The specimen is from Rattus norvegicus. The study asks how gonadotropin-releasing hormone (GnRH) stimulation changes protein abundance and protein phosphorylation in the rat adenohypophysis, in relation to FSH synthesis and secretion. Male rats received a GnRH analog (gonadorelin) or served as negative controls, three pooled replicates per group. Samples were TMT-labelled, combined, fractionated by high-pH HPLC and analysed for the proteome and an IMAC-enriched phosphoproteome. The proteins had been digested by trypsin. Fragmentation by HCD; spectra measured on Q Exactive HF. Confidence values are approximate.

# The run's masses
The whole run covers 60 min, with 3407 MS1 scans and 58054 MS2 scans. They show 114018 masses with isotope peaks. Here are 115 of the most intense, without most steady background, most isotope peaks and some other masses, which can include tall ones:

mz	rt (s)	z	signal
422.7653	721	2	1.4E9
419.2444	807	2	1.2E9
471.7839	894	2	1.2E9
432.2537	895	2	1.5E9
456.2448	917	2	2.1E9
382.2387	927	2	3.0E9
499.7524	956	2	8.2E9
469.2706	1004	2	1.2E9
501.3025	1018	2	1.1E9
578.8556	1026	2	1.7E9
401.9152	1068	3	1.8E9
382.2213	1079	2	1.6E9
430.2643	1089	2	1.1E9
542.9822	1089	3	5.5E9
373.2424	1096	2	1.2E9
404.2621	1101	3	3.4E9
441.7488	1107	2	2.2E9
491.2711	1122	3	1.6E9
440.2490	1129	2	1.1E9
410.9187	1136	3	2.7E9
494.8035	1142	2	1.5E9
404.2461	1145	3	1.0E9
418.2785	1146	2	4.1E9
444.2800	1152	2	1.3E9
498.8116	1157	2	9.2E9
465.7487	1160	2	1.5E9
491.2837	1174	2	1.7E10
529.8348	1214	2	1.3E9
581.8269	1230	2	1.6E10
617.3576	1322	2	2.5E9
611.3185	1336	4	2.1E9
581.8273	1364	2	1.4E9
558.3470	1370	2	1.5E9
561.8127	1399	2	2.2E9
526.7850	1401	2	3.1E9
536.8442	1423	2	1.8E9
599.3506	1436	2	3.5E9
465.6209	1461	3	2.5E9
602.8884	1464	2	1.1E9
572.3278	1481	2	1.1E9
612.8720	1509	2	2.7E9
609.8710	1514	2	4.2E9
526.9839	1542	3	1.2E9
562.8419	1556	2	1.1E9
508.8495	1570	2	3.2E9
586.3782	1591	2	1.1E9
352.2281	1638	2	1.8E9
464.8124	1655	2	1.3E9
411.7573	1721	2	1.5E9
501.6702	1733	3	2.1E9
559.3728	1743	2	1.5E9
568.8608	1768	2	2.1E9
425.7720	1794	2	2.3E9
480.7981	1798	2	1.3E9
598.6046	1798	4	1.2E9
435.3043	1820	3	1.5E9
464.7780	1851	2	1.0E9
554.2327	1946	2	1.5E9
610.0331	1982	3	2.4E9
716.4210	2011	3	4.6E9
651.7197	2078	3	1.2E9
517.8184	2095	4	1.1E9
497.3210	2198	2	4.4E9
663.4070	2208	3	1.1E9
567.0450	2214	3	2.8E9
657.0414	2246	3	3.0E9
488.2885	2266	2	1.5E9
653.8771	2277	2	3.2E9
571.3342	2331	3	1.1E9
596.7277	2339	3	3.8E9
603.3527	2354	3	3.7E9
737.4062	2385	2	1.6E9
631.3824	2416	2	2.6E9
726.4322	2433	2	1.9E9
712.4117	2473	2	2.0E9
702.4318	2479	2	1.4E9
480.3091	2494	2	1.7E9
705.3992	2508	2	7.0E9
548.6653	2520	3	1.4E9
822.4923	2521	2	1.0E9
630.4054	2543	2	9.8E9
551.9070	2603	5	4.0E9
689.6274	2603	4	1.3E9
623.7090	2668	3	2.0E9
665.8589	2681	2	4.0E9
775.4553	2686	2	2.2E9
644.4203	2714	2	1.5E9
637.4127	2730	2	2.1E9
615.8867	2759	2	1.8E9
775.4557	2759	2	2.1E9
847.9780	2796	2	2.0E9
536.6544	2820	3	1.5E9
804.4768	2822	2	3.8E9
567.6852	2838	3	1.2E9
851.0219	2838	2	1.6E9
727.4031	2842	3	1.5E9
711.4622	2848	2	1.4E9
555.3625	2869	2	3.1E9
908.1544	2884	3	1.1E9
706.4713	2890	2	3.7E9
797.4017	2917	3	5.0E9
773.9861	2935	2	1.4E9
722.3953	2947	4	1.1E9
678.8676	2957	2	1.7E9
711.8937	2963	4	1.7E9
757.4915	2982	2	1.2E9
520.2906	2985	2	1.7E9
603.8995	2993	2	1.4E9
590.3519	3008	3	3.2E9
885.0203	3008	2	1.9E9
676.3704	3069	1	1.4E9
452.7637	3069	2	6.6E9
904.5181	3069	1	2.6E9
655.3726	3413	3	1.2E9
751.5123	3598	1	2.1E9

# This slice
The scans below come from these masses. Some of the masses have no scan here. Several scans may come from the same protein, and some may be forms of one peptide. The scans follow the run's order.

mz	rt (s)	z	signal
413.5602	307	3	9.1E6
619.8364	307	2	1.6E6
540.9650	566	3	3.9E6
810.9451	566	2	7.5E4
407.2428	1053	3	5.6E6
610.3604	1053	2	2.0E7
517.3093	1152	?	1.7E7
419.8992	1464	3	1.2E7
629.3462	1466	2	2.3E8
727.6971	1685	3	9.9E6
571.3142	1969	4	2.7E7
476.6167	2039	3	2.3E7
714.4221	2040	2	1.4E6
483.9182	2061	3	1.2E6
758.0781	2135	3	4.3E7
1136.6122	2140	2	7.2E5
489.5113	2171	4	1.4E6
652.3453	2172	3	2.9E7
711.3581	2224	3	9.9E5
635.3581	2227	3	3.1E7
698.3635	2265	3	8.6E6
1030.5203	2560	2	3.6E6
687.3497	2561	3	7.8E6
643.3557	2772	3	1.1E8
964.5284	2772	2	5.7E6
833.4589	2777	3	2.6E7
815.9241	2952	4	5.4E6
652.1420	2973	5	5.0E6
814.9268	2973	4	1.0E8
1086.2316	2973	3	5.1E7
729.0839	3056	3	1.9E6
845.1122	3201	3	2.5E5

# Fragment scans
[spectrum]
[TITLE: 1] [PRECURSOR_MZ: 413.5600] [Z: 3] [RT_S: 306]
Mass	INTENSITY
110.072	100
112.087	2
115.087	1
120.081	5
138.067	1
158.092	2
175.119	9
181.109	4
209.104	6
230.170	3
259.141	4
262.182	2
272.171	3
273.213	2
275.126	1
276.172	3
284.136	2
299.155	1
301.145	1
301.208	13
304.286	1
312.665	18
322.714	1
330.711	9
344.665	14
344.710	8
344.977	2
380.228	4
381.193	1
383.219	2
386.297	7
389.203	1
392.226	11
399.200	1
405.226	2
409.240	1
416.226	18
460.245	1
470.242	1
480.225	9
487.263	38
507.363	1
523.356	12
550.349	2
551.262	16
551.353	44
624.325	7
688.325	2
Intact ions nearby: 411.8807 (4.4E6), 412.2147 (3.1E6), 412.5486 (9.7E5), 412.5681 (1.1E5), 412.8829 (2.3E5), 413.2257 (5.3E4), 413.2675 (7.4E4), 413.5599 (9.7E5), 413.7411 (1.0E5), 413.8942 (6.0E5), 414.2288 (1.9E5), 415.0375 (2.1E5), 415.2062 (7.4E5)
Peak identities: 175.119 (y1) | 480.225 (y4) | 551.262 (y5) | 688.325 (y6) | 344.665 (y6++) | 301.208 (b1) | 551.353 (b3) | 344.710 (b4++) | 380.228 (b5++) | 158.092 (y1-NH3) | 259.141 (y2-NH3) | 416.226 (y4-CH4SO) | 487.263 (y5-CH4SO) | 624.325 (y6-CH4SO) | 312.665 (y6-CH4SO++) | 273.213 (a1) | 386.297 (a2) | 523.356 (a3) | 392.226 (parent-CH4SO+++) | 181.109 (internal HA-CO) | 209.104 (internal HA) | 275.126 (internal HH) | 110.072 (H immonium) | 112.087 (R-NH3 immonium) | 230.170 (whole tag)
Top hit: (+229.16)-AIHHAGM(+15.99)TR (0.99)
Protein: U5 small nuclear ribonucleoprotein 200 kDa helicase (Snrnp200, F1LNJ2)

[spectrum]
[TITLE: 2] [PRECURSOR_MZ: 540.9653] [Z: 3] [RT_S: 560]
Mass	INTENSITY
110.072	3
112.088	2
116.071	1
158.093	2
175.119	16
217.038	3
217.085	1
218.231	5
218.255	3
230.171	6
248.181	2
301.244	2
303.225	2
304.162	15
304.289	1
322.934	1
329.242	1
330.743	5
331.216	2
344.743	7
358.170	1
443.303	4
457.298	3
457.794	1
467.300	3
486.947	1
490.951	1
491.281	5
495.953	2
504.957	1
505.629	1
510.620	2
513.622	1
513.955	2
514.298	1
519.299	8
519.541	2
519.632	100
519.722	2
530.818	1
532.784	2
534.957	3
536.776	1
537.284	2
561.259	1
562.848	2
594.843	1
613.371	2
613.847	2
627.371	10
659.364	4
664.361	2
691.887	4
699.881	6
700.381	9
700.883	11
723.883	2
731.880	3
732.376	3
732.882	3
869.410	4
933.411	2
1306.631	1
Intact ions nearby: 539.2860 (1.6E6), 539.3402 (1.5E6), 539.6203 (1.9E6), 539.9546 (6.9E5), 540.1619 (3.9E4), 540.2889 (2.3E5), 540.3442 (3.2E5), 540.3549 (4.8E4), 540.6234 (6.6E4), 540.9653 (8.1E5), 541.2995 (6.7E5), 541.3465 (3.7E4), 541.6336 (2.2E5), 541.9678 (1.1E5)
Peak identities: 175.119 (y1) | 304.162 (y2) | 561.259 (y4) | 933.411 (y7) | 331.216 (b1) | 344.743 (b2++) | 457.298 (b4++) | 530.818 (b5++) | 594.843 (b6++) | 659.364 (b7++) | 723.883 (b8++) | 158.093 (y1-NH3) | 869.410 (y7-CH4SO) | 303.225 (a1) | 519.632 (parent-CH4SO+++) | 534.957 (parent-H2O+++) | 112.088 (R-NH3 immonium) | 230.171 (whole tag)
Top hit: (+229.16)-TK(+229.16)PQM(+15.99)QEER (0.99)
Protein: U5 small nuclear ribonucleoprotein 200 kDa helicase (Snrnp200, F1LNJ2)

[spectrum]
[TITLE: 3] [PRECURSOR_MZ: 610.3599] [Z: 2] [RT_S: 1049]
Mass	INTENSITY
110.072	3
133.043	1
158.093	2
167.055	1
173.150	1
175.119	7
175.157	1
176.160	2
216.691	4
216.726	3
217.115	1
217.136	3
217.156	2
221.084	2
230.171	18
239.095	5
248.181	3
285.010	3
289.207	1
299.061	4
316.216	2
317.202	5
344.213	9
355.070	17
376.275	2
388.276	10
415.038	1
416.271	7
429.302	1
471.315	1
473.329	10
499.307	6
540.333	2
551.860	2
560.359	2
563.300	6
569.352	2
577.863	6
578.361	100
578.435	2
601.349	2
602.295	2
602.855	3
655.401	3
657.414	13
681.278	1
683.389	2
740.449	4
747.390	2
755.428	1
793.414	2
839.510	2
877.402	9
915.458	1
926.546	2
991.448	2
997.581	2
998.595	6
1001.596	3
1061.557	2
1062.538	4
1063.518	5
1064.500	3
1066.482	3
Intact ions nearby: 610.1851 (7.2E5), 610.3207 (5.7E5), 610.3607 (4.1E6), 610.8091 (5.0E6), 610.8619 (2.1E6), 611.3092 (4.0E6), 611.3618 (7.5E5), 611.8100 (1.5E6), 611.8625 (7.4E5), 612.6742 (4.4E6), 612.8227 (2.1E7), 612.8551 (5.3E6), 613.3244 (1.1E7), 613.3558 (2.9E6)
Peak identities: 376.275 (y1) | 473.329 (y2) | 560.359 (y3) | 657.414 (y4) | 317.202 (b1) | 416.271 (b2) | 563.300 (b3) | 747.390 (b5) | 740.449 (y5-CH4SO) | 499.307 (b3-CH4SO) | 683.389 (b5-CH4SO) | 289.207 (a1) | 388.276 (a2) | 578.361 (parent-CH4SO++) | 601.349 (parent-H2O++) | 230.171 (whole tag)
Top hit: (+229.16)-SVM(+15.99)PSPK(+229.16) (0.99)
Protein: Tubulin beta-2A chain (Tubb2a, P85108) (or a close relative)

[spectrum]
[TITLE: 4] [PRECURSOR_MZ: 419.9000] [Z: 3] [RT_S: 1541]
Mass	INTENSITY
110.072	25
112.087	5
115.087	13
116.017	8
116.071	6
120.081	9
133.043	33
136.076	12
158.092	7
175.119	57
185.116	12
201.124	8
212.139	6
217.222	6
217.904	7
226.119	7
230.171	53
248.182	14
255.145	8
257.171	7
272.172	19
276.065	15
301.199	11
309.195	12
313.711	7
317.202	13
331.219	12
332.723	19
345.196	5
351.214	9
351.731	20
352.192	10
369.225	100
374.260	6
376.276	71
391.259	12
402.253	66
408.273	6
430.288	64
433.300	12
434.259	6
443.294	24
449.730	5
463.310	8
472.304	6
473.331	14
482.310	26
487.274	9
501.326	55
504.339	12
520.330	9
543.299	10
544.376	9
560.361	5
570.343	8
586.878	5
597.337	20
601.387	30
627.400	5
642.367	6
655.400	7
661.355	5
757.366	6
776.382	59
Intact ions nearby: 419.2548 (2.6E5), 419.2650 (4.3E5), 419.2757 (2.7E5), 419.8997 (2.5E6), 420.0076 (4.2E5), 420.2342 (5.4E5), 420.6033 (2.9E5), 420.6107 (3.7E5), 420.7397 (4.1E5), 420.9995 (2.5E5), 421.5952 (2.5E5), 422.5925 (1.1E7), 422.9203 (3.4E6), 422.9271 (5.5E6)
Peak identities: 175.119 (y1) | 272.172 (y2) | 369.225 (y3) | 185.116 (y3++) | 482.310 (y4) | 597.337 (y5) | 757.366 (y6) | 331.219 (b1) | 402.253 (b2) | 501.326 (b3) | 661.355 (b4) | 776.382 (b5) | 158.092 (y1-NH3) | 255.145 (y2-NH3) | 351.214 (y3-H2O) | 374.260 (a2) | 473.331 (a3) | 276.065 (internal C(+57.02)D) | 112.087 (R-NH3 immonium) | 133.043 (C(cam) immonium) | 230.171 (whole tag)
Top hit: (+229.16)-TAVC(+57.02)DIPPR (0.99)
Protein: Tubulin beta-2A chain (Tubb2a, P85108) (or a close relative)

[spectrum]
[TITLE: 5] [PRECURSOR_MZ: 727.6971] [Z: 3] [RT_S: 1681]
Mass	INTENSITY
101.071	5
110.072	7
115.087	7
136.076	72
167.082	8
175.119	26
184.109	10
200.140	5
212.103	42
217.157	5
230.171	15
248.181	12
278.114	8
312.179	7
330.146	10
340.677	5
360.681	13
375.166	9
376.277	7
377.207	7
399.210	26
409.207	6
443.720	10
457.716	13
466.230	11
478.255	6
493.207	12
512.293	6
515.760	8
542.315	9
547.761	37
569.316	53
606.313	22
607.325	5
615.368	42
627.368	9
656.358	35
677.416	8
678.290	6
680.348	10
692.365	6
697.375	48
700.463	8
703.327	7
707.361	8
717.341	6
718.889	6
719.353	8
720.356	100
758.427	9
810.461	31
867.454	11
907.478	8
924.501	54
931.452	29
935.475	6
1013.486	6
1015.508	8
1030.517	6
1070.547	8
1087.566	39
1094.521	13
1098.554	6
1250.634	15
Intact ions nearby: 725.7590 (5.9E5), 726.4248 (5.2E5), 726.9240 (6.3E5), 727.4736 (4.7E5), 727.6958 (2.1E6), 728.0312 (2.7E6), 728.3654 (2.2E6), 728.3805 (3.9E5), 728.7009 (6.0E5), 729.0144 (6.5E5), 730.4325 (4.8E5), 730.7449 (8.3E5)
Peak identities: 175.119 (y1) | 312.179 (y2) | 399.210 (y3) | 512.293 (y4) | 569.316 (y5) | 697.375 (y6) | 810.461 (y7) | 924.501 (y8) | 1087.566 (y9) | 1250.634 (y10) | 377.207 (b1) | 478.255 (b2) | 606.313 (b3) | 720.356 (b4) | 931.452 (b6) | 1094.521 (b7) | 680.348 (y6-NH3) | 340.677 (y6-NH3++) | 907.478 (y8-NH3) | 1070.547 (y9-NH3) | 542.315 (b3-CH4SO) | 656.358 (b4-CH4SO) | 703.327 (b4-NH3) | 867.454 (b6-CH4SO) | 1030.517 (b7-CH4SO) | 692.365 (a4) | 184.109 (internal NP-CO) | 212.103 (internal NP) | 278.114 (internal NY) | 375.166 (internal PNY) | 101.071 (Q immonium) | 110.072 (H immonium) | 136.076 (Y immonium) | 230.171 (whole tag)
Top hit: (+229.16)-M(+15.99)TQNPNYYNLQGISHR (0.99)
Protein: U5 small nuclear ribonucleoprotein 200 kDa helicase (Snrnp200, F1LNJ2)

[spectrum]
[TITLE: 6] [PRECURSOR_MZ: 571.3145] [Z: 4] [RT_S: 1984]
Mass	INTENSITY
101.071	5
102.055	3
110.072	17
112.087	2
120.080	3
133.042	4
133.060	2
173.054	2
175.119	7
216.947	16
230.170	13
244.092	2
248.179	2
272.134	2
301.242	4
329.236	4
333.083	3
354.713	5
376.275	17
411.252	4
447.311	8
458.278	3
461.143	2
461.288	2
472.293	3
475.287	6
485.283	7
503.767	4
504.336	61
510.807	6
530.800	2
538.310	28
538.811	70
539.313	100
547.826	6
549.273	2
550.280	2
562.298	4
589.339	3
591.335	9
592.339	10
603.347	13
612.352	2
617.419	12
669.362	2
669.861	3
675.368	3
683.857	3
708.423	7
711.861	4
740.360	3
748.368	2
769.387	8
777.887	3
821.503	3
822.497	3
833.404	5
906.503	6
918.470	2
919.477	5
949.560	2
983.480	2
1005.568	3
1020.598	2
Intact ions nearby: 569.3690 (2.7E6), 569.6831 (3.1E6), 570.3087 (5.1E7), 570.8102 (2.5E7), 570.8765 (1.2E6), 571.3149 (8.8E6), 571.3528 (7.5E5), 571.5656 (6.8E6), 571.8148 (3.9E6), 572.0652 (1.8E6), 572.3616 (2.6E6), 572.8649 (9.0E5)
Peak identities: 376.275 (y1) | 447.311 (y2) | 504.336 (y3) | 617.419 (y4) | 472.293 (b2) | 708.423 (b4) | 354.713 (b4++) | 821.503 (b5) | 411.252 (b5++) | 949.560 (b6) | 475.287 (b6++) | 1020.598 (b7) | 510.807 (b7++) | 539.313 (b8++) | 603.347 (b9++) | 711.861 (b11++) | 769.387 (b12++) | 833.404 (b13++) | 918.470 (b15++) | 530.800 (b8-NH3++) | 173.054 (internal GN(+0.98)) | 244.092 (internal N(+0.98)Q) | 333.083 (internal C(+57.02)GN(+0.98)) | 461.143 (internal QC(+57.02)GN(+0.98)) | 101.071 (Q immonium) | 102.055 (E immonium) | 110.072 (H immonium) | 133.042 (C(cam) immonium) | 230.170 (whole tag)
Top hit: (+229.16)-EIVHIQAGQC(+57.02)GN(+0.98)QIGAK(+229.16) (0.45); alternatively (+229.16)-EIVHLQAGQC(+57.02)GN(+0.98)QIGAK(+229.16) (0.45)
I/L variants: identical fragment masses.
Protein: Tubulin beta-2A chain (Tubb2a, P85108) (or a close relative)

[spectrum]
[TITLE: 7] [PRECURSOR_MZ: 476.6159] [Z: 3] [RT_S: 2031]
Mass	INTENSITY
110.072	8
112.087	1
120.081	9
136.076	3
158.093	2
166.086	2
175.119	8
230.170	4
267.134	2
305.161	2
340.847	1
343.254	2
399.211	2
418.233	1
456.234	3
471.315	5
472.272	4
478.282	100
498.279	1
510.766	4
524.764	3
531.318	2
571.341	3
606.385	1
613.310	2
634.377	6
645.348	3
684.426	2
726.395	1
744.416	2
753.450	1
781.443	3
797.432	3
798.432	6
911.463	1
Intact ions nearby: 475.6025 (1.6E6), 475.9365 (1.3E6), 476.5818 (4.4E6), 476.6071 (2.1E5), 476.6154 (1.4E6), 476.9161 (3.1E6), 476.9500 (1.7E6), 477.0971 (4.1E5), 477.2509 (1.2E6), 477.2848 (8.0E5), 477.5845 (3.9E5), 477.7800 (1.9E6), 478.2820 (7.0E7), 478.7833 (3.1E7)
Peak identities: 175.119 (y1) | 399.211 (y3) | 498.279 (y4) | 645.348 (y5) | 744.416 (y6) | 472.272 (b2) | 571.341 (b3) | 684.426 (b4) | 158.093 (y1-NH3) | 110.072 (H immonium) | 112.087 (R-NH3 immonium) | 120.081 (F immonium) | 230.170 (whole tag)
Top hit: (+229.16)-NQVLVFVHSR (0.99)
Protein: U5 small nuclear ribonucleoprotein 200 kDa helicase (Snrnp200, F1LNJ2)

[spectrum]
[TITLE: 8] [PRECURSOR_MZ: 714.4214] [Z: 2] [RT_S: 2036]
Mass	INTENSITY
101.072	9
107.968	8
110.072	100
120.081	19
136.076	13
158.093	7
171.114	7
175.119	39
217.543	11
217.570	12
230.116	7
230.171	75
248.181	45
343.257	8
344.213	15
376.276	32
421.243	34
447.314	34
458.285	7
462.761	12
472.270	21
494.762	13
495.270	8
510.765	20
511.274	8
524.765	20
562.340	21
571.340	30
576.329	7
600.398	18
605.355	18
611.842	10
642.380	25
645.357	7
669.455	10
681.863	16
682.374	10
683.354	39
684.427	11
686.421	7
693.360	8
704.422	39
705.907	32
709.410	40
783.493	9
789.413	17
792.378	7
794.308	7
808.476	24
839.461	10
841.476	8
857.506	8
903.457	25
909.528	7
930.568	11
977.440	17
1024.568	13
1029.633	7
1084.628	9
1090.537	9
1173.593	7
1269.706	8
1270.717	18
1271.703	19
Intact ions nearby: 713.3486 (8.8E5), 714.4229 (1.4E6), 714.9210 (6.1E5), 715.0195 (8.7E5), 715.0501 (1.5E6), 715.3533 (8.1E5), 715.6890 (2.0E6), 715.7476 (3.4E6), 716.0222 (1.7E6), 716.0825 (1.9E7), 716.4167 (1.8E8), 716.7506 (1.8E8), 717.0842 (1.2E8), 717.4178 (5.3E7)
The same neutral mass as scan 7, at another charge and at about the same time. Recurring here: that scan's b2, b3, b4 and y1.
Peak identities: 175.119 (y1) | 857.506 (y7) | 1084.628 (y9) | 344.213 (b1) | 472.270 (b2) | 571.340 (b3) | 684.427 (b4) | 783.493 (b5) | 930.568 (b6) | 1029.633 (b7) | 158.093 (y1-NH3) | 705.907 (parent-NH3++) | 101.072 (Q immonium) | 110.072 (H immonium) | 120.081 (F immonium) | 230.171 (whole tag)
Top hit: (+229.16)-NQVLVFVHSR (0.99)
Protein: U5 small nuclear ribonucleoprotein 200 kDa helicase (Snrnp200, F1LNJ2)

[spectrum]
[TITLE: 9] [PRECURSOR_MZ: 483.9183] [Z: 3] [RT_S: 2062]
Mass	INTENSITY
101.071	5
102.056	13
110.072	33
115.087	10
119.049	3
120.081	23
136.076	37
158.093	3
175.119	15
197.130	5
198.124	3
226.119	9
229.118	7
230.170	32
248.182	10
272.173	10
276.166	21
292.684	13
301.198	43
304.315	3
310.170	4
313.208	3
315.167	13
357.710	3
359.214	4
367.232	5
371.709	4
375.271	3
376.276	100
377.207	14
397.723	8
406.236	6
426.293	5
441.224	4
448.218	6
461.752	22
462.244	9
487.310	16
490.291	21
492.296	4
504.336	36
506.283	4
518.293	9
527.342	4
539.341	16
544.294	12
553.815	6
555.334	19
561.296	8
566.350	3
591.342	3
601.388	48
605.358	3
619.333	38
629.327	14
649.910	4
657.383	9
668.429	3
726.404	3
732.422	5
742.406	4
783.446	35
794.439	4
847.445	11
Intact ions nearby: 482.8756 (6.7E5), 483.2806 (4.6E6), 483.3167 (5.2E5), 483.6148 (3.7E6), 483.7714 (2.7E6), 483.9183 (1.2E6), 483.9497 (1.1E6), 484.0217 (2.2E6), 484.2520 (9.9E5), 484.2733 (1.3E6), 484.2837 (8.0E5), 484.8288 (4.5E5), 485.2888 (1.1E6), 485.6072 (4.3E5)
Peak identities: 175.119 (y1) | 276.166 (y2) | 448.218 (y4) | 561.296 (y5) | 367.232 (b1) | 629.327 (b3) | 315.167 (b3++) | 742.406 (b4) | 371.709 (b4++) | 158.093 (y1-NH3) | 110.072 (H immonium) | 120.081 (F immonium) | 230.170 (whole tag)
Top hit: (+229.16)-HFDLM(+15.99)IGDTR (0.99)
Protein: Transcription elongation factor, mitochondrial (Tefm, Q4KM51)
Probable second peptide in the scan: (+229.16)-M(+15.99)LEIDPQK(+229.16) (3+), giving 376.276 (y1) | 490.291 (b2) | 504.336 (y2) | 601.388 (y3) | 619.333 (b3) | 732.422 (b4) | 847.445 (b5)

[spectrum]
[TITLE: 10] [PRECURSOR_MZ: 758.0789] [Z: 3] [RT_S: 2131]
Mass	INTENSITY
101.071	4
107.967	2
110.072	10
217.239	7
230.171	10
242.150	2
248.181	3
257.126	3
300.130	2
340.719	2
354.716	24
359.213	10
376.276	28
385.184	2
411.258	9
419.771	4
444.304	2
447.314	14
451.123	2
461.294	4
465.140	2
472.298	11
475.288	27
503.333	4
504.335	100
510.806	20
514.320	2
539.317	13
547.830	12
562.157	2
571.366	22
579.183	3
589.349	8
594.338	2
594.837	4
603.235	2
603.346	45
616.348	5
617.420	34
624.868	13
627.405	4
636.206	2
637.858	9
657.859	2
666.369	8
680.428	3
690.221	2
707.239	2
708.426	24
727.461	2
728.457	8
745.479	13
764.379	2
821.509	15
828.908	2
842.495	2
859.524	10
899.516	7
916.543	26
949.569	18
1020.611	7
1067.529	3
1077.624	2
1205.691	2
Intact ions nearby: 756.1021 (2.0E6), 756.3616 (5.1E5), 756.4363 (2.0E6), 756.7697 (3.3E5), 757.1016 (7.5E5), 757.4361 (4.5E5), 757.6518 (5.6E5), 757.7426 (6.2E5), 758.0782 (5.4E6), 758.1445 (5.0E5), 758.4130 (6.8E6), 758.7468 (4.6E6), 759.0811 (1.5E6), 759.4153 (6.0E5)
Peak identities: 376.276 (y1) | 447.314 (y2) | 504.335 (y3) | 617.420 (y4) | 745.479 (y5) | 859.524 (y6) | 916.543 (y7) | 1067.529 (y8) | 359.213 (b1) | 472.298 (b2) | 571.366 (b3) | 708.426 (b4) | 354.716 (b4++) | 821.509 (b5) | 411.258 (b5++) | 949.569 (b6) | 475.288 (b6++) | 1020.611 (b7) | 510.806 (b7++) | 1077.624 (b8) | 539.317 (b8++) | 1205.691 (b9) | 603.346 (b9++) | 764.379 (b12++) | 728.457 (y5-NH3) | 842.495 (y6-NH3) | 899.516 (y7-NH3) | 594.338 (b9-H2O++) | 594.837 (b9-NH3++) | 444.304 (a2) | 680.428 (a4) | 242.150 (internal IQ) | 257.126 (internal QAG) | 300.130 (internal GNQ) | 385.184 (internal QAGQ) | 451.123 (internal QC(+47.98)GN) | 101.071 (Q immonium) | 110.072 (H immonium) | 230.171 (whole tag)
Top hit: (+229.16)-EIVHIQAGQC(+47.98)GNQIGAK(+229.16) (0.45); alternatively (+229.16)-EIVHLQAGQC(+47.98)GNQIGAK(+229.16) (0.45)
I/L variants: identical fragment masses.
Protein: Tubulin beta-2A chain (Tubb2a, P85108) (or a close relative)

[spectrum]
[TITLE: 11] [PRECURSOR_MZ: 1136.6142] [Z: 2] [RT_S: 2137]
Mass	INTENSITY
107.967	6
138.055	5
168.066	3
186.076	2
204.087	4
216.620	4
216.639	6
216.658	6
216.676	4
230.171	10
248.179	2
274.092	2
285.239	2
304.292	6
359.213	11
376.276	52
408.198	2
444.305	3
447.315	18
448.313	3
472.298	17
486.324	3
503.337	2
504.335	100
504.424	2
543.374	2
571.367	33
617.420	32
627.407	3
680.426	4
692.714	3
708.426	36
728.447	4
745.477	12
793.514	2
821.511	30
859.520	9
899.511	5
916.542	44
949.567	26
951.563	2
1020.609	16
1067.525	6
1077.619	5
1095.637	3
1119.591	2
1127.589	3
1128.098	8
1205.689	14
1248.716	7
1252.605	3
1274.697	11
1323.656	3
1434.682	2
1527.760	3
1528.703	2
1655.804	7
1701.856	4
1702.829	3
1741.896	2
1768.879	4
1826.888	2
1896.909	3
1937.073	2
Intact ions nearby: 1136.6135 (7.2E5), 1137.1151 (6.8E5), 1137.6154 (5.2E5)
Peak identities: 376.276 (y1) | 447.315 (y2) | 504.335 (y3) | 617.420 (y4) | 745.477 (y5) | 859.520 (y6) | 916.542 (y7) | 1067.525 (y8) | 1252.605 (y10) | 1323.656 (y11) | 1701.856 (y14) | 359.213 (b1) | 472.298 (b2) | 571.367 (b3) | 708.426 (b4) | 821.511 (b5) | 949.567 (b6) | 1020.609 (b7) | 1077.619 (b8) | 1205.689 (b9) | 1655.804 (b13) | 1768.879 (b14) | 486.324 (y3-H2O) | 728.447 (y5-NH3) | 899.511 (y7-NH3) | 1434.682 (y12-NH3) | 444.305 (a2) | 543.374 (a3) | 680.426 (a4) | 793.514 (a5) | 1128.098 (parent-NH3++) | 230.171 (whole tag)
Top hit: (+229.16)-EIVHIQAGQC(+47.98)GNQIGAK(+229.16) (0.45); alternatively (+229.16)-EIVHLQAGQC(+47.98)GNQIGAK(+229.16) (0.45)
I/L variants: identical fragment masses.
Protein: Tubulin beta-2A chain (Tubb2a, P85108) (or a close relative)

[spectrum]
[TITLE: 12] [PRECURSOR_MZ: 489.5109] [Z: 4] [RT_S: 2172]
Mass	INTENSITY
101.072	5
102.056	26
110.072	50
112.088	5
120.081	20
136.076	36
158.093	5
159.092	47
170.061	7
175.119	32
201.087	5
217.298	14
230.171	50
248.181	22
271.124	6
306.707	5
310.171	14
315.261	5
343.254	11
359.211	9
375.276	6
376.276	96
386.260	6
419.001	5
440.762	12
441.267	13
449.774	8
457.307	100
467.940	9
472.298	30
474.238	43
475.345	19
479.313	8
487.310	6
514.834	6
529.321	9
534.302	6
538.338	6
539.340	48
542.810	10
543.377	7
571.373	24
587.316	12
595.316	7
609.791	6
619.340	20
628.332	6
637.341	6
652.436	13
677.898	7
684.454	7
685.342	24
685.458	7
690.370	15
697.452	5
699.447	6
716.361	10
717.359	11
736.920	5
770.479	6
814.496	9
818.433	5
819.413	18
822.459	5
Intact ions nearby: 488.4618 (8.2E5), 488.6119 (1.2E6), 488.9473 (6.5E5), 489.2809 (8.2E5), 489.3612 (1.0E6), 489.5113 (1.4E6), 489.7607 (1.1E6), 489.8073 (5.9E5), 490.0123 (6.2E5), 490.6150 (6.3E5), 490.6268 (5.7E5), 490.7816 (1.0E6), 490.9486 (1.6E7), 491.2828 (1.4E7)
Peak identities: 376.276 (y1) | 475.345 (y2) | 306.707 (y3++) | 699.447 (y4) | 770.479 (y5) | 449.774 (y6++) | 542.810 (y7++) | 359.211 (b1) | 474.238 (b2) | 685.342 (b4) | 440.762 (y6-H2O++) | 534.302 (y7-NH3++) | 101.072 (Q immonium) | 102.056 (E immonium) | 110.072 (H immonium) | 159.092 (W immonium) | 230.171 (whole tag) | 441.267 (y6-H2O++ M+1)
Top hit: (+229.16)-EDPNWWQASHVK(+229.16) (0.99)
Protein: Protein associated with LIN7 2, MAGUK p55 family member (Pals2, B5DFE0)

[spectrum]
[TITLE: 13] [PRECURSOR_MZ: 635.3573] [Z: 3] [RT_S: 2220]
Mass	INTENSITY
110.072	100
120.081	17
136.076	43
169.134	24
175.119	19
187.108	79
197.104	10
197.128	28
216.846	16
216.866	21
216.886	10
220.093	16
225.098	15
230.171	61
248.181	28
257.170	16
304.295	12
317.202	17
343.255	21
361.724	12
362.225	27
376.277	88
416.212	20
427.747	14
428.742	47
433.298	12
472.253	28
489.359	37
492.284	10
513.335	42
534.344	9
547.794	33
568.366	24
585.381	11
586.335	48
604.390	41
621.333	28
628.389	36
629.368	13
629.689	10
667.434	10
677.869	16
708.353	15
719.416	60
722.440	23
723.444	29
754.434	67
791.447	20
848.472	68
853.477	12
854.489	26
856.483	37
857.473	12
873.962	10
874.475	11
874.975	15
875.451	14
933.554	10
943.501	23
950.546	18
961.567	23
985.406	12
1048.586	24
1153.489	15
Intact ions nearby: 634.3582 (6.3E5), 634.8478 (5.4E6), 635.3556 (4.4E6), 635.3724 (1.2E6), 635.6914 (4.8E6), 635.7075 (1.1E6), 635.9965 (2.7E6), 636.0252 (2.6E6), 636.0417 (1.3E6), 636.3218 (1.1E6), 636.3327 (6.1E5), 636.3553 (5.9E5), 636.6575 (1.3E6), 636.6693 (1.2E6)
Peak identities: 376.277 (y1) | 489.359 (y2) | 604.390 (y3) | 719.416 (y4) | 856.483 (y5) | 428.742 (y5++) | 943.501 (y6) | 472.253 (y6++) | 317.202 (b1) | 628.389 (b4) | 791.447 (b5) | 848.472 (b6) | 961.567 (b7) | 1048.586 (b8) | 708.353 (b11++) | 629.689 (parent-NH3+++) | 197.104 (internal SH-CO) | 225.098 (internal SH) | 110.072 (H immonium) | 136.076 (Y immonium) | 230.171 (whole tag)
Top hit: (+229.16)-SPTLYGISHDDLK(+229.16) (0.99)
Protein: U5 small nuclear ribonucleoprotein 200 kDa helicase (Snrnp200, F1LNJ2)

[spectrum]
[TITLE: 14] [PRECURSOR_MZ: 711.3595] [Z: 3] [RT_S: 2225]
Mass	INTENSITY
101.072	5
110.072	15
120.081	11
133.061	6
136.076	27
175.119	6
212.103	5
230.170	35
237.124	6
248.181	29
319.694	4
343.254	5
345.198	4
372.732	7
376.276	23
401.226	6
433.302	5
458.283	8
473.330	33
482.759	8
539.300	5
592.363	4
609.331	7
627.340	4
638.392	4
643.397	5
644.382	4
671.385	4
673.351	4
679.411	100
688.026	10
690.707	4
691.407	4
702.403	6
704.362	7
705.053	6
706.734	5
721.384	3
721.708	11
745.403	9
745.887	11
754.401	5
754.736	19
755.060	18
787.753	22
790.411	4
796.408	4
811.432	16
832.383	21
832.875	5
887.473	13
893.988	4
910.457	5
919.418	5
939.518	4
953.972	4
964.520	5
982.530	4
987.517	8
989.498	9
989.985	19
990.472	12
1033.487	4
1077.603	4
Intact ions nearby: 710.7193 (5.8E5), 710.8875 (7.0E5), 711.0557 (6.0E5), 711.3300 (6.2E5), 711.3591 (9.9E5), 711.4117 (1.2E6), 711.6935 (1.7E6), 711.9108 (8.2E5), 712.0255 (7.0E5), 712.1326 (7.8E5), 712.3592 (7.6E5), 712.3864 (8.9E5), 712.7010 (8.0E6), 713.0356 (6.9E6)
Peak identities: 133.061 (y1) | 343.254 (b1) | 638.392 (b4) | 319.694 (b4++) | 401.226 (b5++) | 964.520 (b6) | 482.759 (b6++) | 1077.603 (b7) | 539.300 (b7++) | 704.362 (b10++) | 745.887 (b11-H2O++) | 910.457 (b14-NH3++) | 473.330 (a3) | 101.072 (Q immonium) | 110.072 (H immonium) | 136.076 (Y immonium) | 230.170 (whole tag)
Top hit: (+229.16)-IASHYYITNDTVQTYN (0.55); alternatively another sequence or form (0.45)
Protein: U5 small nuclear ribonucleoprotein 200 kDa helicase (Snrnp200, F1LNJ2), if the peptide is right

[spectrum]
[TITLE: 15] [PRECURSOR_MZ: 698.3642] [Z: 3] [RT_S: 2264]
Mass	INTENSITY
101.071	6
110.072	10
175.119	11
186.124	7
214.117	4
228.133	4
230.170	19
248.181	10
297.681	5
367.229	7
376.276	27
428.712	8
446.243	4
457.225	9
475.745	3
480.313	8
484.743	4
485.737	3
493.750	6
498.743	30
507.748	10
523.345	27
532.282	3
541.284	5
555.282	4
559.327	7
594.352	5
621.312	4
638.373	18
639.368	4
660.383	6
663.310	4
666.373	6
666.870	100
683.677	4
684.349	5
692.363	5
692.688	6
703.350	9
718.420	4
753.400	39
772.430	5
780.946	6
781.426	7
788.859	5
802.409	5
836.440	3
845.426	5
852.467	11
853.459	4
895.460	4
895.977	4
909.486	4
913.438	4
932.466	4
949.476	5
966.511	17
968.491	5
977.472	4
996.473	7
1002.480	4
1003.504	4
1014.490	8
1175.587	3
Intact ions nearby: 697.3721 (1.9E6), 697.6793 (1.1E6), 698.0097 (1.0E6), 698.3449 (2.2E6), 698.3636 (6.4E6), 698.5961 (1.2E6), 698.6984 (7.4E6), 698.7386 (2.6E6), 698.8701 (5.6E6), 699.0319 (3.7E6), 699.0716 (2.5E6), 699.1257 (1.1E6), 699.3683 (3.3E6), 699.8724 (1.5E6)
Peak identities: 376.276 (y1) | 523.345 (y2) | 638.373 (y3) | 753.400 (y4) | 852.467 (y5) | 966.511 (y6) | 367.229 (b1) | 480.313 (b2) | 594.352 (b3) | 297.681 (b3++) | 428.712 (b5++) | 913.438 (b6) | 457.225 (b6++) | 1014.490 (b7) | 507.748 (b7++) | 621.312 (b9++) | 949.476 (y6-NH3) | 996.473 (b7-H2O) | 498.743 (b7-H2O++) | 555.282 (b8-H2O++) | 692.363 (parent-H2O+++) | 692.688 (parent-NH3+++) | 186.124 (internal NV-CO) | 214.117 (internal NV) | 228.133 (internal IN) | 110.072 (H immonium) | 230.170 (whole tag)
Top hit: (+229.16)-HINM(+15.99)DGTINVDDFK(+229.16) (0.99)
Protein: U5 small nuclear ribonucleoprotein 200 kDa helicase (Snrnp200, F1LNJ2)

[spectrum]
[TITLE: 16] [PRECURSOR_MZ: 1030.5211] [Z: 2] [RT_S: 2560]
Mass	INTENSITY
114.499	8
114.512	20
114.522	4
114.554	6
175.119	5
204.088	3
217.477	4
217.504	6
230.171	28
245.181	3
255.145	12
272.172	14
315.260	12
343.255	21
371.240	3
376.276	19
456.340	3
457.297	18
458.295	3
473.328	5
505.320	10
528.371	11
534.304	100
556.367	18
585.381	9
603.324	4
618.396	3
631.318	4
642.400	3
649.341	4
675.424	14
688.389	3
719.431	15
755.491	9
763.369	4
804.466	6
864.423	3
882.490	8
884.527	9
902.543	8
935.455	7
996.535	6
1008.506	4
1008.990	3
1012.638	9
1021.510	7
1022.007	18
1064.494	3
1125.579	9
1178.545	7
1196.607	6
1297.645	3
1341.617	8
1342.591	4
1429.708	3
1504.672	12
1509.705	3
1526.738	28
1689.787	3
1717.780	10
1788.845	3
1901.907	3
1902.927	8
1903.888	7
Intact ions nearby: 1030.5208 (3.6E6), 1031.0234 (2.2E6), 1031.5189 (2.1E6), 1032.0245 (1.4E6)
Peak identities: 175.119 (y1) | 272.172 (y2) | 371.240 (y3) | 534.304 (y4) | 649.341 (y5) | 763.369 (y7) | 864.423 (y8) | 935.455 (y9) | 1064.494 (y10) | 1178.545 (y11) | 1341.617 (y12) | 1504.672 (y13) | 1717.780 (y15) | 343.255 (b1) | 457.297 (b2) | 556.367 (b3) | 719.431 (b4) | 882.490 (b5) | 996.535 (b6) | 1125.579 (b7) | 1196.607 (b8) | 1297.645 (b9) | 1526.738 (b12) | 1689.787 (b13) | 1788.845 (b14) | 255.145 (y2-NH3) | 1509.705 (b12-NH3) | 315.260 (a1) | 528.371 (a3) | 1021.510 (parent-H2O++) | 1022.007 (parent-NH3++) | 230.171 (whole tag)
Top hit: (+229.16)-INVYYNEATGGN(+0.98)YVPR (0.99)
Protein: a variant or close relative of Tubulin beta-2A chain (Tubb2a, P85108)

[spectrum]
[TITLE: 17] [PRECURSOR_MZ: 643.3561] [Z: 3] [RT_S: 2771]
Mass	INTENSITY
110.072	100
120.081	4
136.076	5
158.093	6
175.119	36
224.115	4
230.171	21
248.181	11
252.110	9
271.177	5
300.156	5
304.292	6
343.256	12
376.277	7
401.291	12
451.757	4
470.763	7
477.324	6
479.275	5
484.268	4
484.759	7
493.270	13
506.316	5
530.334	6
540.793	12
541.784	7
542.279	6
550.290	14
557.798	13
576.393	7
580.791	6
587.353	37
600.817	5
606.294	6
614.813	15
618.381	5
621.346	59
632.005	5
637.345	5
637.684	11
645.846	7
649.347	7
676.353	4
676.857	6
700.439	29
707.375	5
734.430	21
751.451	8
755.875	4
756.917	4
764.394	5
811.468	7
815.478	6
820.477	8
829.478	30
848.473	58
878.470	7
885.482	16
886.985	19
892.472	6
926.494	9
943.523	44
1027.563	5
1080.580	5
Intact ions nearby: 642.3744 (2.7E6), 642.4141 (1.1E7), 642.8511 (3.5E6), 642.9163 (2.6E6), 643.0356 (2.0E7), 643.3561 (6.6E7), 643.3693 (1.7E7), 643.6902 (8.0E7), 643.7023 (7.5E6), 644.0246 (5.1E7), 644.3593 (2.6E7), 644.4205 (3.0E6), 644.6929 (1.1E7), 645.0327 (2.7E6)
Peak identities: 175.119 (y1) | 401.291 (y3) | 530.334 (y4) | 587.353 (y5) | 700.439 (y6) | 829.478 (y7) | 943.523 (y8) | 1080.580 (y9) | 540.793 (y9++) | 343.256 (b1) | 506.316 (b2) | 621.346 (b3) | 734.430 (b4) | 848.473 (b5) | 493.270 (b6++) | 550.290 (b7++) | 614.813 (b8++) | 764.394 (b11++) | 158.093 (y1-NH3) | 271.177 (y2-NH3) | 811.468 (y7-H2O) | 926.494 (y8-NH3) | 645.846 (y11-NH3++) | 484.268 (b6-H2O++) | 484.759 (b6-NH3++) | 541.784 (b7-NH3++) | 606.294 (b8-NH3++) | 755.875 (b11-NH3++) | 820.477 (a5) | 637.345 (parent-H2O+++) | 637.684 (parent-NH3+++) | 224.115 (internal NH-CO) | 252.110 (internal NH) | 300.156 (internal EIG) | 110.072 (H immonium) | 136.076 (Y immonium) | 230.171 (whole tag)
Top hit: (+229.16)-LYDLNHNEIGELIR (0.99)
Protein: U5 small nuclear ribonucleoprotein 200 kDa helicase (Snrnp200, F1LNJ2)

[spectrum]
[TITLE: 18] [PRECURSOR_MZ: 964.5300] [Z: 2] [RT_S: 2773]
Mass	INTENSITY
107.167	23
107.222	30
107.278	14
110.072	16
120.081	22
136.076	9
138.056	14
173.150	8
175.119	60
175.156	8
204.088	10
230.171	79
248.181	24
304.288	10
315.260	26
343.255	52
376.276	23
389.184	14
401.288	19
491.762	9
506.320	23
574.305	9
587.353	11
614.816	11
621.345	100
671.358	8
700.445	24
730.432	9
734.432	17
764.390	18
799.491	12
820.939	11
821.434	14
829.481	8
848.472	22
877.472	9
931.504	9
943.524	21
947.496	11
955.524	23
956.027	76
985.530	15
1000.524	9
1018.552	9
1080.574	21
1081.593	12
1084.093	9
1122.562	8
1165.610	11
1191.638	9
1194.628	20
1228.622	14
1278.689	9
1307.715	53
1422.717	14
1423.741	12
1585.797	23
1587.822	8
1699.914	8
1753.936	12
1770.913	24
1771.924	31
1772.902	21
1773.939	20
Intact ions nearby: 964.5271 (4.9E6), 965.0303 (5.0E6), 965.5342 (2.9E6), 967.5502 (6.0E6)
Same neutral mass as scan 17, in a different charge state and at about the same time. The peaks in common include scan 17's b11++, y1, y3, y5, y6, y7, y8 and y9.
Peak identities: 175.119 (y1) | 401.288 (y3) | 587.353 (y5) | 700.445 (y6) | 829.481 (y7) | 943.524 (y8) | 1080.574 (y9) | 1194.628 (y10) | 1307.715 (y11) | 1585.797 (y13) | 343.255 (b1) | 506.320 (b2) | 621.345 (b3) | 734.432 (b4) | 848.472 (b5) | 985.530 (b6) | 1228.622 (b8) | 614.816 (b8++) | 671.358 (b9++) | 764.390 (b11++) | 820.939 (b12++) | 1753.936 (b13) | 877.472 (b13++) | 315.260 (a1) | 955.524 (parent-H2O++) | 956.027 (parent-NH3++) | 110.072 (H immonium) | 136.076 (Y immonium) | 230.171 (whole tag) | 821.434 (b12++ M+1)
Top hit: (+229.16)-LYDLNHNEIGELIR (0.99)
Protein: U5 small nuclear ribonucleoprotein 200 kDa helicase (Snrnp200, F1LNJ2)

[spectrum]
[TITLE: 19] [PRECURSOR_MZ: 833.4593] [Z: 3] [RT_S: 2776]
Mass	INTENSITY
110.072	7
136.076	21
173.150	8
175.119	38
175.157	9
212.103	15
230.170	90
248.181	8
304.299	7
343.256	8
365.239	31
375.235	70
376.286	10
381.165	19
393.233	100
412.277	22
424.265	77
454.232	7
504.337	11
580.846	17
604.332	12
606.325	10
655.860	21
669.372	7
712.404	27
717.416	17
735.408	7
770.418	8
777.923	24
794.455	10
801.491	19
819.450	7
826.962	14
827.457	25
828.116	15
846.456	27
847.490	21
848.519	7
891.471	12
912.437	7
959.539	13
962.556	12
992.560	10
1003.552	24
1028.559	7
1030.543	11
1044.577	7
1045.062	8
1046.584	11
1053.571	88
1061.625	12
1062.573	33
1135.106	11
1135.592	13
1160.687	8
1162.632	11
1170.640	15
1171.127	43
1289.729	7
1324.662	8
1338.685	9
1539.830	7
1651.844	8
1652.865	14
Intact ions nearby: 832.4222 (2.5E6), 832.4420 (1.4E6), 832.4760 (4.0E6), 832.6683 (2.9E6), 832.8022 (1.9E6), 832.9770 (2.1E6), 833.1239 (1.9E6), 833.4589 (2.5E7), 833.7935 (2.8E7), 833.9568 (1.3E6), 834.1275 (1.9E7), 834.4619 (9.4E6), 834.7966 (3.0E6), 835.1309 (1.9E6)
Peak identities: 175.119 (y1) | 375.235 (y3) | 424.265 (y5++) | 962.556 (y6) | 1061.625 (y7) | 1160.687 (y8) | 580.846 (y8++) | 1289.729 (y9) | 1539.830 (y11) | 770.418 (y11++) | 826.962 (y12++) | 891.471 (y13++) | 1053.571 (y16++) | 393.233 (b1) | 604.332 (b3) | 717.416 (b4) | 846.456 (b5) | 959.539 (b6) | 1046.584 (b7) | 1338.685 (b9) | 1651.844 (b12) | 1062.573 (b14++) | 1162.632 (b16++) | 1044.577 (y7-NH3) | 1045.062 (y16-NH3++) | 1028.559 (b7-H2O) | 365.239 (a1) | 827.457 (parent-H2O+++) | 212.103 (internal PN) | 454.232 (internal PNIE) | 136.076 (Y immonium) | 230.170 (whole tag)
Top hit: (+229.16)-YPNIELSYEVVDK(+229.16)DSIR (0.99)
Protein: U5 small nuclear ribonucleoprotein 200 kDa helicase (Snrnp200, F1LNJ2)

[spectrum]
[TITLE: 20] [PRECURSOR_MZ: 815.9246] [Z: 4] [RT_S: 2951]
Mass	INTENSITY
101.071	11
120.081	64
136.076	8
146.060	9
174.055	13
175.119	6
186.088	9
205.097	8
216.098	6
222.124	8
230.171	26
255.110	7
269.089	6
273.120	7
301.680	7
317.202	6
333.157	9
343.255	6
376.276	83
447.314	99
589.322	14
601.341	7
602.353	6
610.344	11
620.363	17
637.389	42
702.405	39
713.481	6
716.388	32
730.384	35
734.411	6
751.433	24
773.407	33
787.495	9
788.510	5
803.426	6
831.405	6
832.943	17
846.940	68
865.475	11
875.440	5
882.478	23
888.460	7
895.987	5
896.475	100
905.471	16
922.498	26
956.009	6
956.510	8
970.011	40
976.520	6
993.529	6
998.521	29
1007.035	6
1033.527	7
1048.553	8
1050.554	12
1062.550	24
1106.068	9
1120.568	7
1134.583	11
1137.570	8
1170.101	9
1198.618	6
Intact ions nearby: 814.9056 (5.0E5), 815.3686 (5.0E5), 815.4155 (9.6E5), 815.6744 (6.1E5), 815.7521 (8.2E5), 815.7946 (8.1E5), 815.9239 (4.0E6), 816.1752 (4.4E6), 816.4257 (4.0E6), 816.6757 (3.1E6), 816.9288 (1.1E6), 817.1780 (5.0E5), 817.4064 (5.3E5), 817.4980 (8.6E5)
Peak identities: 376.276 (y1) | 447.314 (y2) | 637.389 (y3) | 751.433 (y4) | 865.475 (y5) | 922.498 (y6) | 993.529 (y7) | 1050.554 (y8) | 317.202 (b1) | 803.426 (b6) | 610.344 (b9++) | 716.388 (b11++) | 773.407 (b12++) | 846.940 (b13++) | 896.475 (b14++) | 970.011 (b15++) | 998.521 (b16++) | 1062.550 (b17++) | 1106.068 (b18++) | 1134.583 (b19++) | 1170.101 (b20++) | 620.363 (y3-NH3) | 734.411 (y4-NH3) | 905.471 (y6-NH3) | 1033.527 (y8-NH3) | 1120.568 (y9-NH3) | 601.341 (b9-H2O++) | 186.088 (internal GQ) | 205.097 (internal FG) | 216.098 (internal QS) | 255.110 (internal GQS-H2O) | 273.120 (internal GQS) | 333.157 (internal FGQ) | 101.071 (Q immonium) | 120.081 (F immonium) | 230.171 (whole tag)
Top hit: (+229.16)-SGPFGQIFRPDNFVFGQSGAGNNW(+3.99)AK(+229.16) (0.90)
Protein: Tubulin beta-2A chain (Tubb2a, P85108) (or a close relative)

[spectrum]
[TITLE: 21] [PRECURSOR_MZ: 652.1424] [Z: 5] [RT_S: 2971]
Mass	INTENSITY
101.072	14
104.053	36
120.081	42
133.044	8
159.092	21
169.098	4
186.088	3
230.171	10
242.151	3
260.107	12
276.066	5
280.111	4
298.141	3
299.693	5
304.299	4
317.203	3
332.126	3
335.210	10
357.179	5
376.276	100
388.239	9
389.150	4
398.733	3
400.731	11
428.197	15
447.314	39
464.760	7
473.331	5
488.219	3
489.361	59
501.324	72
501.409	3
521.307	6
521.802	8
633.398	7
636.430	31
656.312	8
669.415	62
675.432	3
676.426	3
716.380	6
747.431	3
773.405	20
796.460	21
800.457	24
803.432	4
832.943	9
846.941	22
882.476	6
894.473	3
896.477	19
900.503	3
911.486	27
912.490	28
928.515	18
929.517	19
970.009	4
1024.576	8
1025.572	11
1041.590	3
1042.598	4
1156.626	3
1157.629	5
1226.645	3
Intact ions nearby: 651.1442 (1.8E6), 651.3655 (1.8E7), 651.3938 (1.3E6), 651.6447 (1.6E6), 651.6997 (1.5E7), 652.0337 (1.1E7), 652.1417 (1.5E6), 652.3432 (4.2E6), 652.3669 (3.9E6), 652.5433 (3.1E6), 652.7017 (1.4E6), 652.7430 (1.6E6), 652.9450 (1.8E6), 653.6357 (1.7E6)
Against scan 20, the neutral mass is about 3.99 Da lighter. Shared peaks include scan 20's b6, b11++, b12++, b13++, b14++, b15++, y1 and y2. Moved by the same mass: scan 20's y3 to 633.398, y4 to 747.431.
Peak identities: 376.276 (y1) | 447.314 (y2) | 633.398 (y3) | 747.431 (y4) | 317.203 (b1) | 803.432 (b6) | 716.380 (b11++) | 773.405 (b12++) | 846.941 (b13++) | 896.477 (b14++) | 970.009 (b15++) | 186.088 (internal GAG) | 101.072 (Q immonium) | 120.081 (F immonium) | 159.092 (W immonium) | 230.171 (whole tag)
Top hit: (+229.16)-SGPFGQIFRPDNFVFGQSGAGNNWAK(+229.16) (0.90)
Protein: Tubulin beta-2A chain (Tubb2a, P85108) (or a close relative)
Probable second peptide in the scan: (+229.16)-SAIPAMQLDC(+57.02)FIK(+229.16) (3+), giving 388.239 (b2) | 489.361 (y2) | 501.324 (b3) | 636.430 (y3) | 669.415 (b5) | 796.460 (y4) | 800.457 (b6) | 911.486 (y5) | 928.515 (b7) | 1024.576 (y6) | 1156.626 (b9)

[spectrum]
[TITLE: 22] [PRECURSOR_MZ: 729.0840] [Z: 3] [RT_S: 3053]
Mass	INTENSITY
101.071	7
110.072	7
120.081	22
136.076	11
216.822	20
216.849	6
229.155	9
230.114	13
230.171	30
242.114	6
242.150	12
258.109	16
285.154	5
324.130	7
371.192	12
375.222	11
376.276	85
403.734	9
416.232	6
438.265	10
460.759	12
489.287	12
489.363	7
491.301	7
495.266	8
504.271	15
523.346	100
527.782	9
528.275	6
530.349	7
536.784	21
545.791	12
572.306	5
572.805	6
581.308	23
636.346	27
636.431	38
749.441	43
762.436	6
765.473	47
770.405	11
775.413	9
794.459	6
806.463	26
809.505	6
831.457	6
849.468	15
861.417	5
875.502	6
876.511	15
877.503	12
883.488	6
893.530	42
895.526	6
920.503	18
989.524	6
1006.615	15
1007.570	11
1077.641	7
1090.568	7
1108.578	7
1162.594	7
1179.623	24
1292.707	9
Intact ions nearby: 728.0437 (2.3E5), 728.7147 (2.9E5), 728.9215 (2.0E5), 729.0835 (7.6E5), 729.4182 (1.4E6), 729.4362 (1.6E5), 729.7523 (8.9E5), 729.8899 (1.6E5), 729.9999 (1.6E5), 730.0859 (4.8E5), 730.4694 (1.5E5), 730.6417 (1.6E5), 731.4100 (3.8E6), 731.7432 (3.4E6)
Peak identities: 376.276 (y1) | 523.346 (y2) | 636.431 (y3) | 765.473 (y4) | 893.530 (y5) | 1006.615 (y6) | 489.287 (b3) | 749.441 (b5) | 806.463 (b6) | 920.503 (b7) | 1108.578 (b9) | 1179.623 (b10) | 1292.707 (b11) | 876.511 (y5-NH3) | 438.265 (y5-H2O++) | 989.524 (b8-H2O) | 1090.568 (b9-H2O) | 1162.594 (b10-NH3) | 230.114 (internal QE-CO) | 242.150 (internal IQ) | 258.109 (internal QE) | 285.154 (internal IGN) | 371.192 (internal IQE) | 101.071 (Q immonium) | 120.081 (F immonium) | 230.171 (whole tag)
Top hit: (+229.16)-SATFIGNSTAIQELFK(+229.16) (0.99)
Protein: Tubulin beta-2A chain (Tubb2a, P85108) (or a close relative)

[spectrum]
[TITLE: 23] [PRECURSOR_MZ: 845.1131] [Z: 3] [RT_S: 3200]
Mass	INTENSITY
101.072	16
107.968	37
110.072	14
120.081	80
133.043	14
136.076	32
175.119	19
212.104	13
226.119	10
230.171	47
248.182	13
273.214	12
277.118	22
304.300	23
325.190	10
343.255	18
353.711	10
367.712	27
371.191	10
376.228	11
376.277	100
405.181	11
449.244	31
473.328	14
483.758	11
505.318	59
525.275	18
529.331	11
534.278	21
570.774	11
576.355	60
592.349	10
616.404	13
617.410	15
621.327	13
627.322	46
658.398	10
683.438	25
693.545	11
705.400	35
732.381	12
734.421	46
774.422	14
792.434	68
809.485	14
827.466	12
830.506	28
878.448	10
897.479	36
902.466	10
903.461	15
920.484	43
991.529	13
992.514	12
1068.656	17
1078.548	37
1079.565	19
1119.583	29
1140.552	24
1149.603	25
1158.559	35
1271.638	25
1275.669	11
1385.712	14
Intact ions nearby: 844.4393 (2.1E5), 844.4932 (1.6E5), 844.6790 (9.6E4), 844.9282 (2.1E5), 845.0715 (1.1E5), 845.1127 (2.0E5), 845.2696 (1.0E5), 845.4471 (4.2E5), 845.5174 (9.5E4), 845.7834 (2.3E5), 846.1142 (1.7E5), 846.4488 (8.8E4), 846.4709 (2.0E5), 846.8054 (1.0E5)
Peak identities: 376.277 (y1) | 505.318 (y2) | 576.355 (y3) | 705.400 (y4) | 792.434 (y5) | 920.484 (y6) | 991.529 (y7) | 1078.548 (y8) | 1149.603 (y9) | 621.327 (b3) | 734.421 (b4) | 897.479 (b5) | 1158.559 (b7) | 1271.638 (b8) | 774.422 (y5-H2O) | 902.466 (y6-H2O) | 903.461 (y6-NH3) | 1140.552 (b7-H2O) | 101.072 (Q immonium) | 133.043 (C(cam) immonium) | 136.076 (Y immonium) | 230.171 (whole tag)
Top hit: (+229.16)-M(+15.99)MILYC(+57.02)TLLASAQSEAEK(+229.16) (0.60); alternatively (+229.16)-MM(+15.99)ILYC(+57.02)TLLASAQSEAEK(+229.16) (0.40)
The peaks do not settle the modification site.
Protein: U5 small nuclear ribonucleoprotein 200 kDa helicase (Snrnp200, F1LNJ2)

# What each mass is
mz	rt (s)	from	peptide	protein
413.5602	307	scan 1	(+229.16)-AIHHAGM(+15.99)TR	Snrnp200
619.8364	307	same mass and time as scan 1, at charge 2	(+229.16)-AIHHAGM(+15.99)TR	Snrnp200
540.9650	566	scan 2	(+229.16)-TK(+229.16)PQM(+15.99)QEER	Snrnp200
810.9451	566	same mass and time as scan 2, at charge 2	(+229.16)-TK(+229.16)PQM(+15.99)QEER	Snrnp200
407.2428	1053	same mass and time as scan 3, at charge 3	(+229.16)-SVM(+15.99)PSPK(+229.16)	Tubb2a (or a close relative)
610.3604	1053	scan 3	(+229.16)-SVM(+15.99)PSPK(+229.16)	Tubb2a (or a close relative)
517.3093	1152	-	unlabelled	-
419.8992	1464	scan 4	(+229.16)-TAVC(+57.02)DIPPR	Tubb2a (or a close relative)
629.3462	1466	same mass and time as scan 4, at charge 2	(+229.16)-TAVC(+57.02)DIPPR	Tubb2a (or a close relative)
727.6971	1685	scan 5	(+229.16)-M(+15.99)TQNPNYYNLQGISHR	Snrnp200
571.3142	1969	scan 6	(+229.16)-EIVHIQAGQC(+57.02)GN(+0.98)QIGAK(+229.16) (I or L uncertain)	Tubb2a (or a close relative)
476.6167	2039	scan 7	(+229.16)-NQVLVFVHSR	Snrnp200
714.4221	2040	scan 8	(+229.16)-NQVLVFVHSR	Snrnp200
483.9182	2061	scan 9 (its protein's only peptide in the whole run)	(+229.16)-HFDLM(+15.99)IGDTR	Tefm (rests on one peptide)
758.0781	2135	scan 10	(+229.16)-EIVHIQAGQC(+47.98)GNQIGAK(+229.16) (I or L uncertain)	Tubb2a (or a close relative)
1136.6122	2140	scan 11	(+229.16)-EIVHIQAGQC(+47.98)GNQIGAK(+229.16) (I or L uncertain)	Tubb2a (or a close relative)
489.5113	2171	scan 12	(+229.16)-EDPNWWQASHVK(+229.16)	Pals2
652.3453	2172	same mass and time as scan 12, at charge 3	(+229.16)-EDPNWWQASHVK(+229.16)	Pals2
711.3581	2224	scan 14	(+229.16)-IASHYYITNDTVQTYN (uncertain)	Snrnp200, if the peptide is right
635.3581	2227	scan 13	(+229.16)-SPTLYGISHDDLK(+229.16)	Snrnp200
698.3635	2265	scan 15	(+229.16)-HINM(+15.99)DGTINVDDFK(+229.16)	Snrnp200
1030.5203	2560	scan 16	(+229.16)-INVYYNEATGGN(+0.98)YVPR	a variant or close relative of Tubb2a
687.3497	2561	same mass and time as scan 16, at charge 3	(+229.16)-INVYYNEATGGN(+0.98)YVPR	a variant or close relative of Tubb2a
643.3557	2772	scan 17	(+229.16)-LYDLNHNEIGELIR	Snrnp200
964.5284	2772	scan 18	(+229.16)-LYDLNHNEIGELIR	Snrnp200
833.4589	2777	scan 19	(+229.16)-YPNIELSYEVVDK(+229.16)DSIR	Snrnp200
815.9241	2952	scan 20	(+229.16)-SGPFGQIFRPDNFVFGQSGAGNNW(+3.99)AK(+229.16)	Tubb2a (or a close relative)
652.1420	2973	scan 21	(+229.16)-SGPFGQIFRPDNFVFGQSGAGNNWAK(+229.16)	Tubb2a (or a close relative)
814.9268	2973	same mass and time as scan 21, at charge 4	(+229.16)-SGPFGQIFRPDNFVFGQSGAGNNWAK(+229.16)	Tubb2a (or a close relative)
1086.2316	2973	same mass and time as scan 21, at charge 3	(+229.16)-SGPFGQIFRPDNFVFGQSGAGNNWAK(+229.16)	Tubb2a (or a close relative)
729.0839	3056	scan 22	(+229.16)-SATFIGNSTAIQELFK(+229.16)	Tubb2a (or a close relative)
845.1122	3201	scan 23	(+229.16)-M(+15.99)MILYC(+57.02)TLLASAQSEAEK(+229.16) (site uncertain)	Snrnp200

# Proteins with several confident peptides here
- Scans 1, 2, 5, 7, 8, 13, 15, 17, 18, 19 and 23: 9 peptides of U5 small nuclear ribonucleoprotein 200 kDa helicase (Snrnp200, F1LNJ2). These scans cover residues 59-67, 326-343, 524-537, 719-728, 783-791, 932-944, 1153-1166, 1767-1782 and 2017-2033 of its 2139 residues. Scan 14 may belong here too.
- Scans 3, 4, 6, 10, 11, 16, 20, 21 and 22: 6 peptides of Tubulin beta-2A chain (Tubb2a, P85108) or of its close relatives.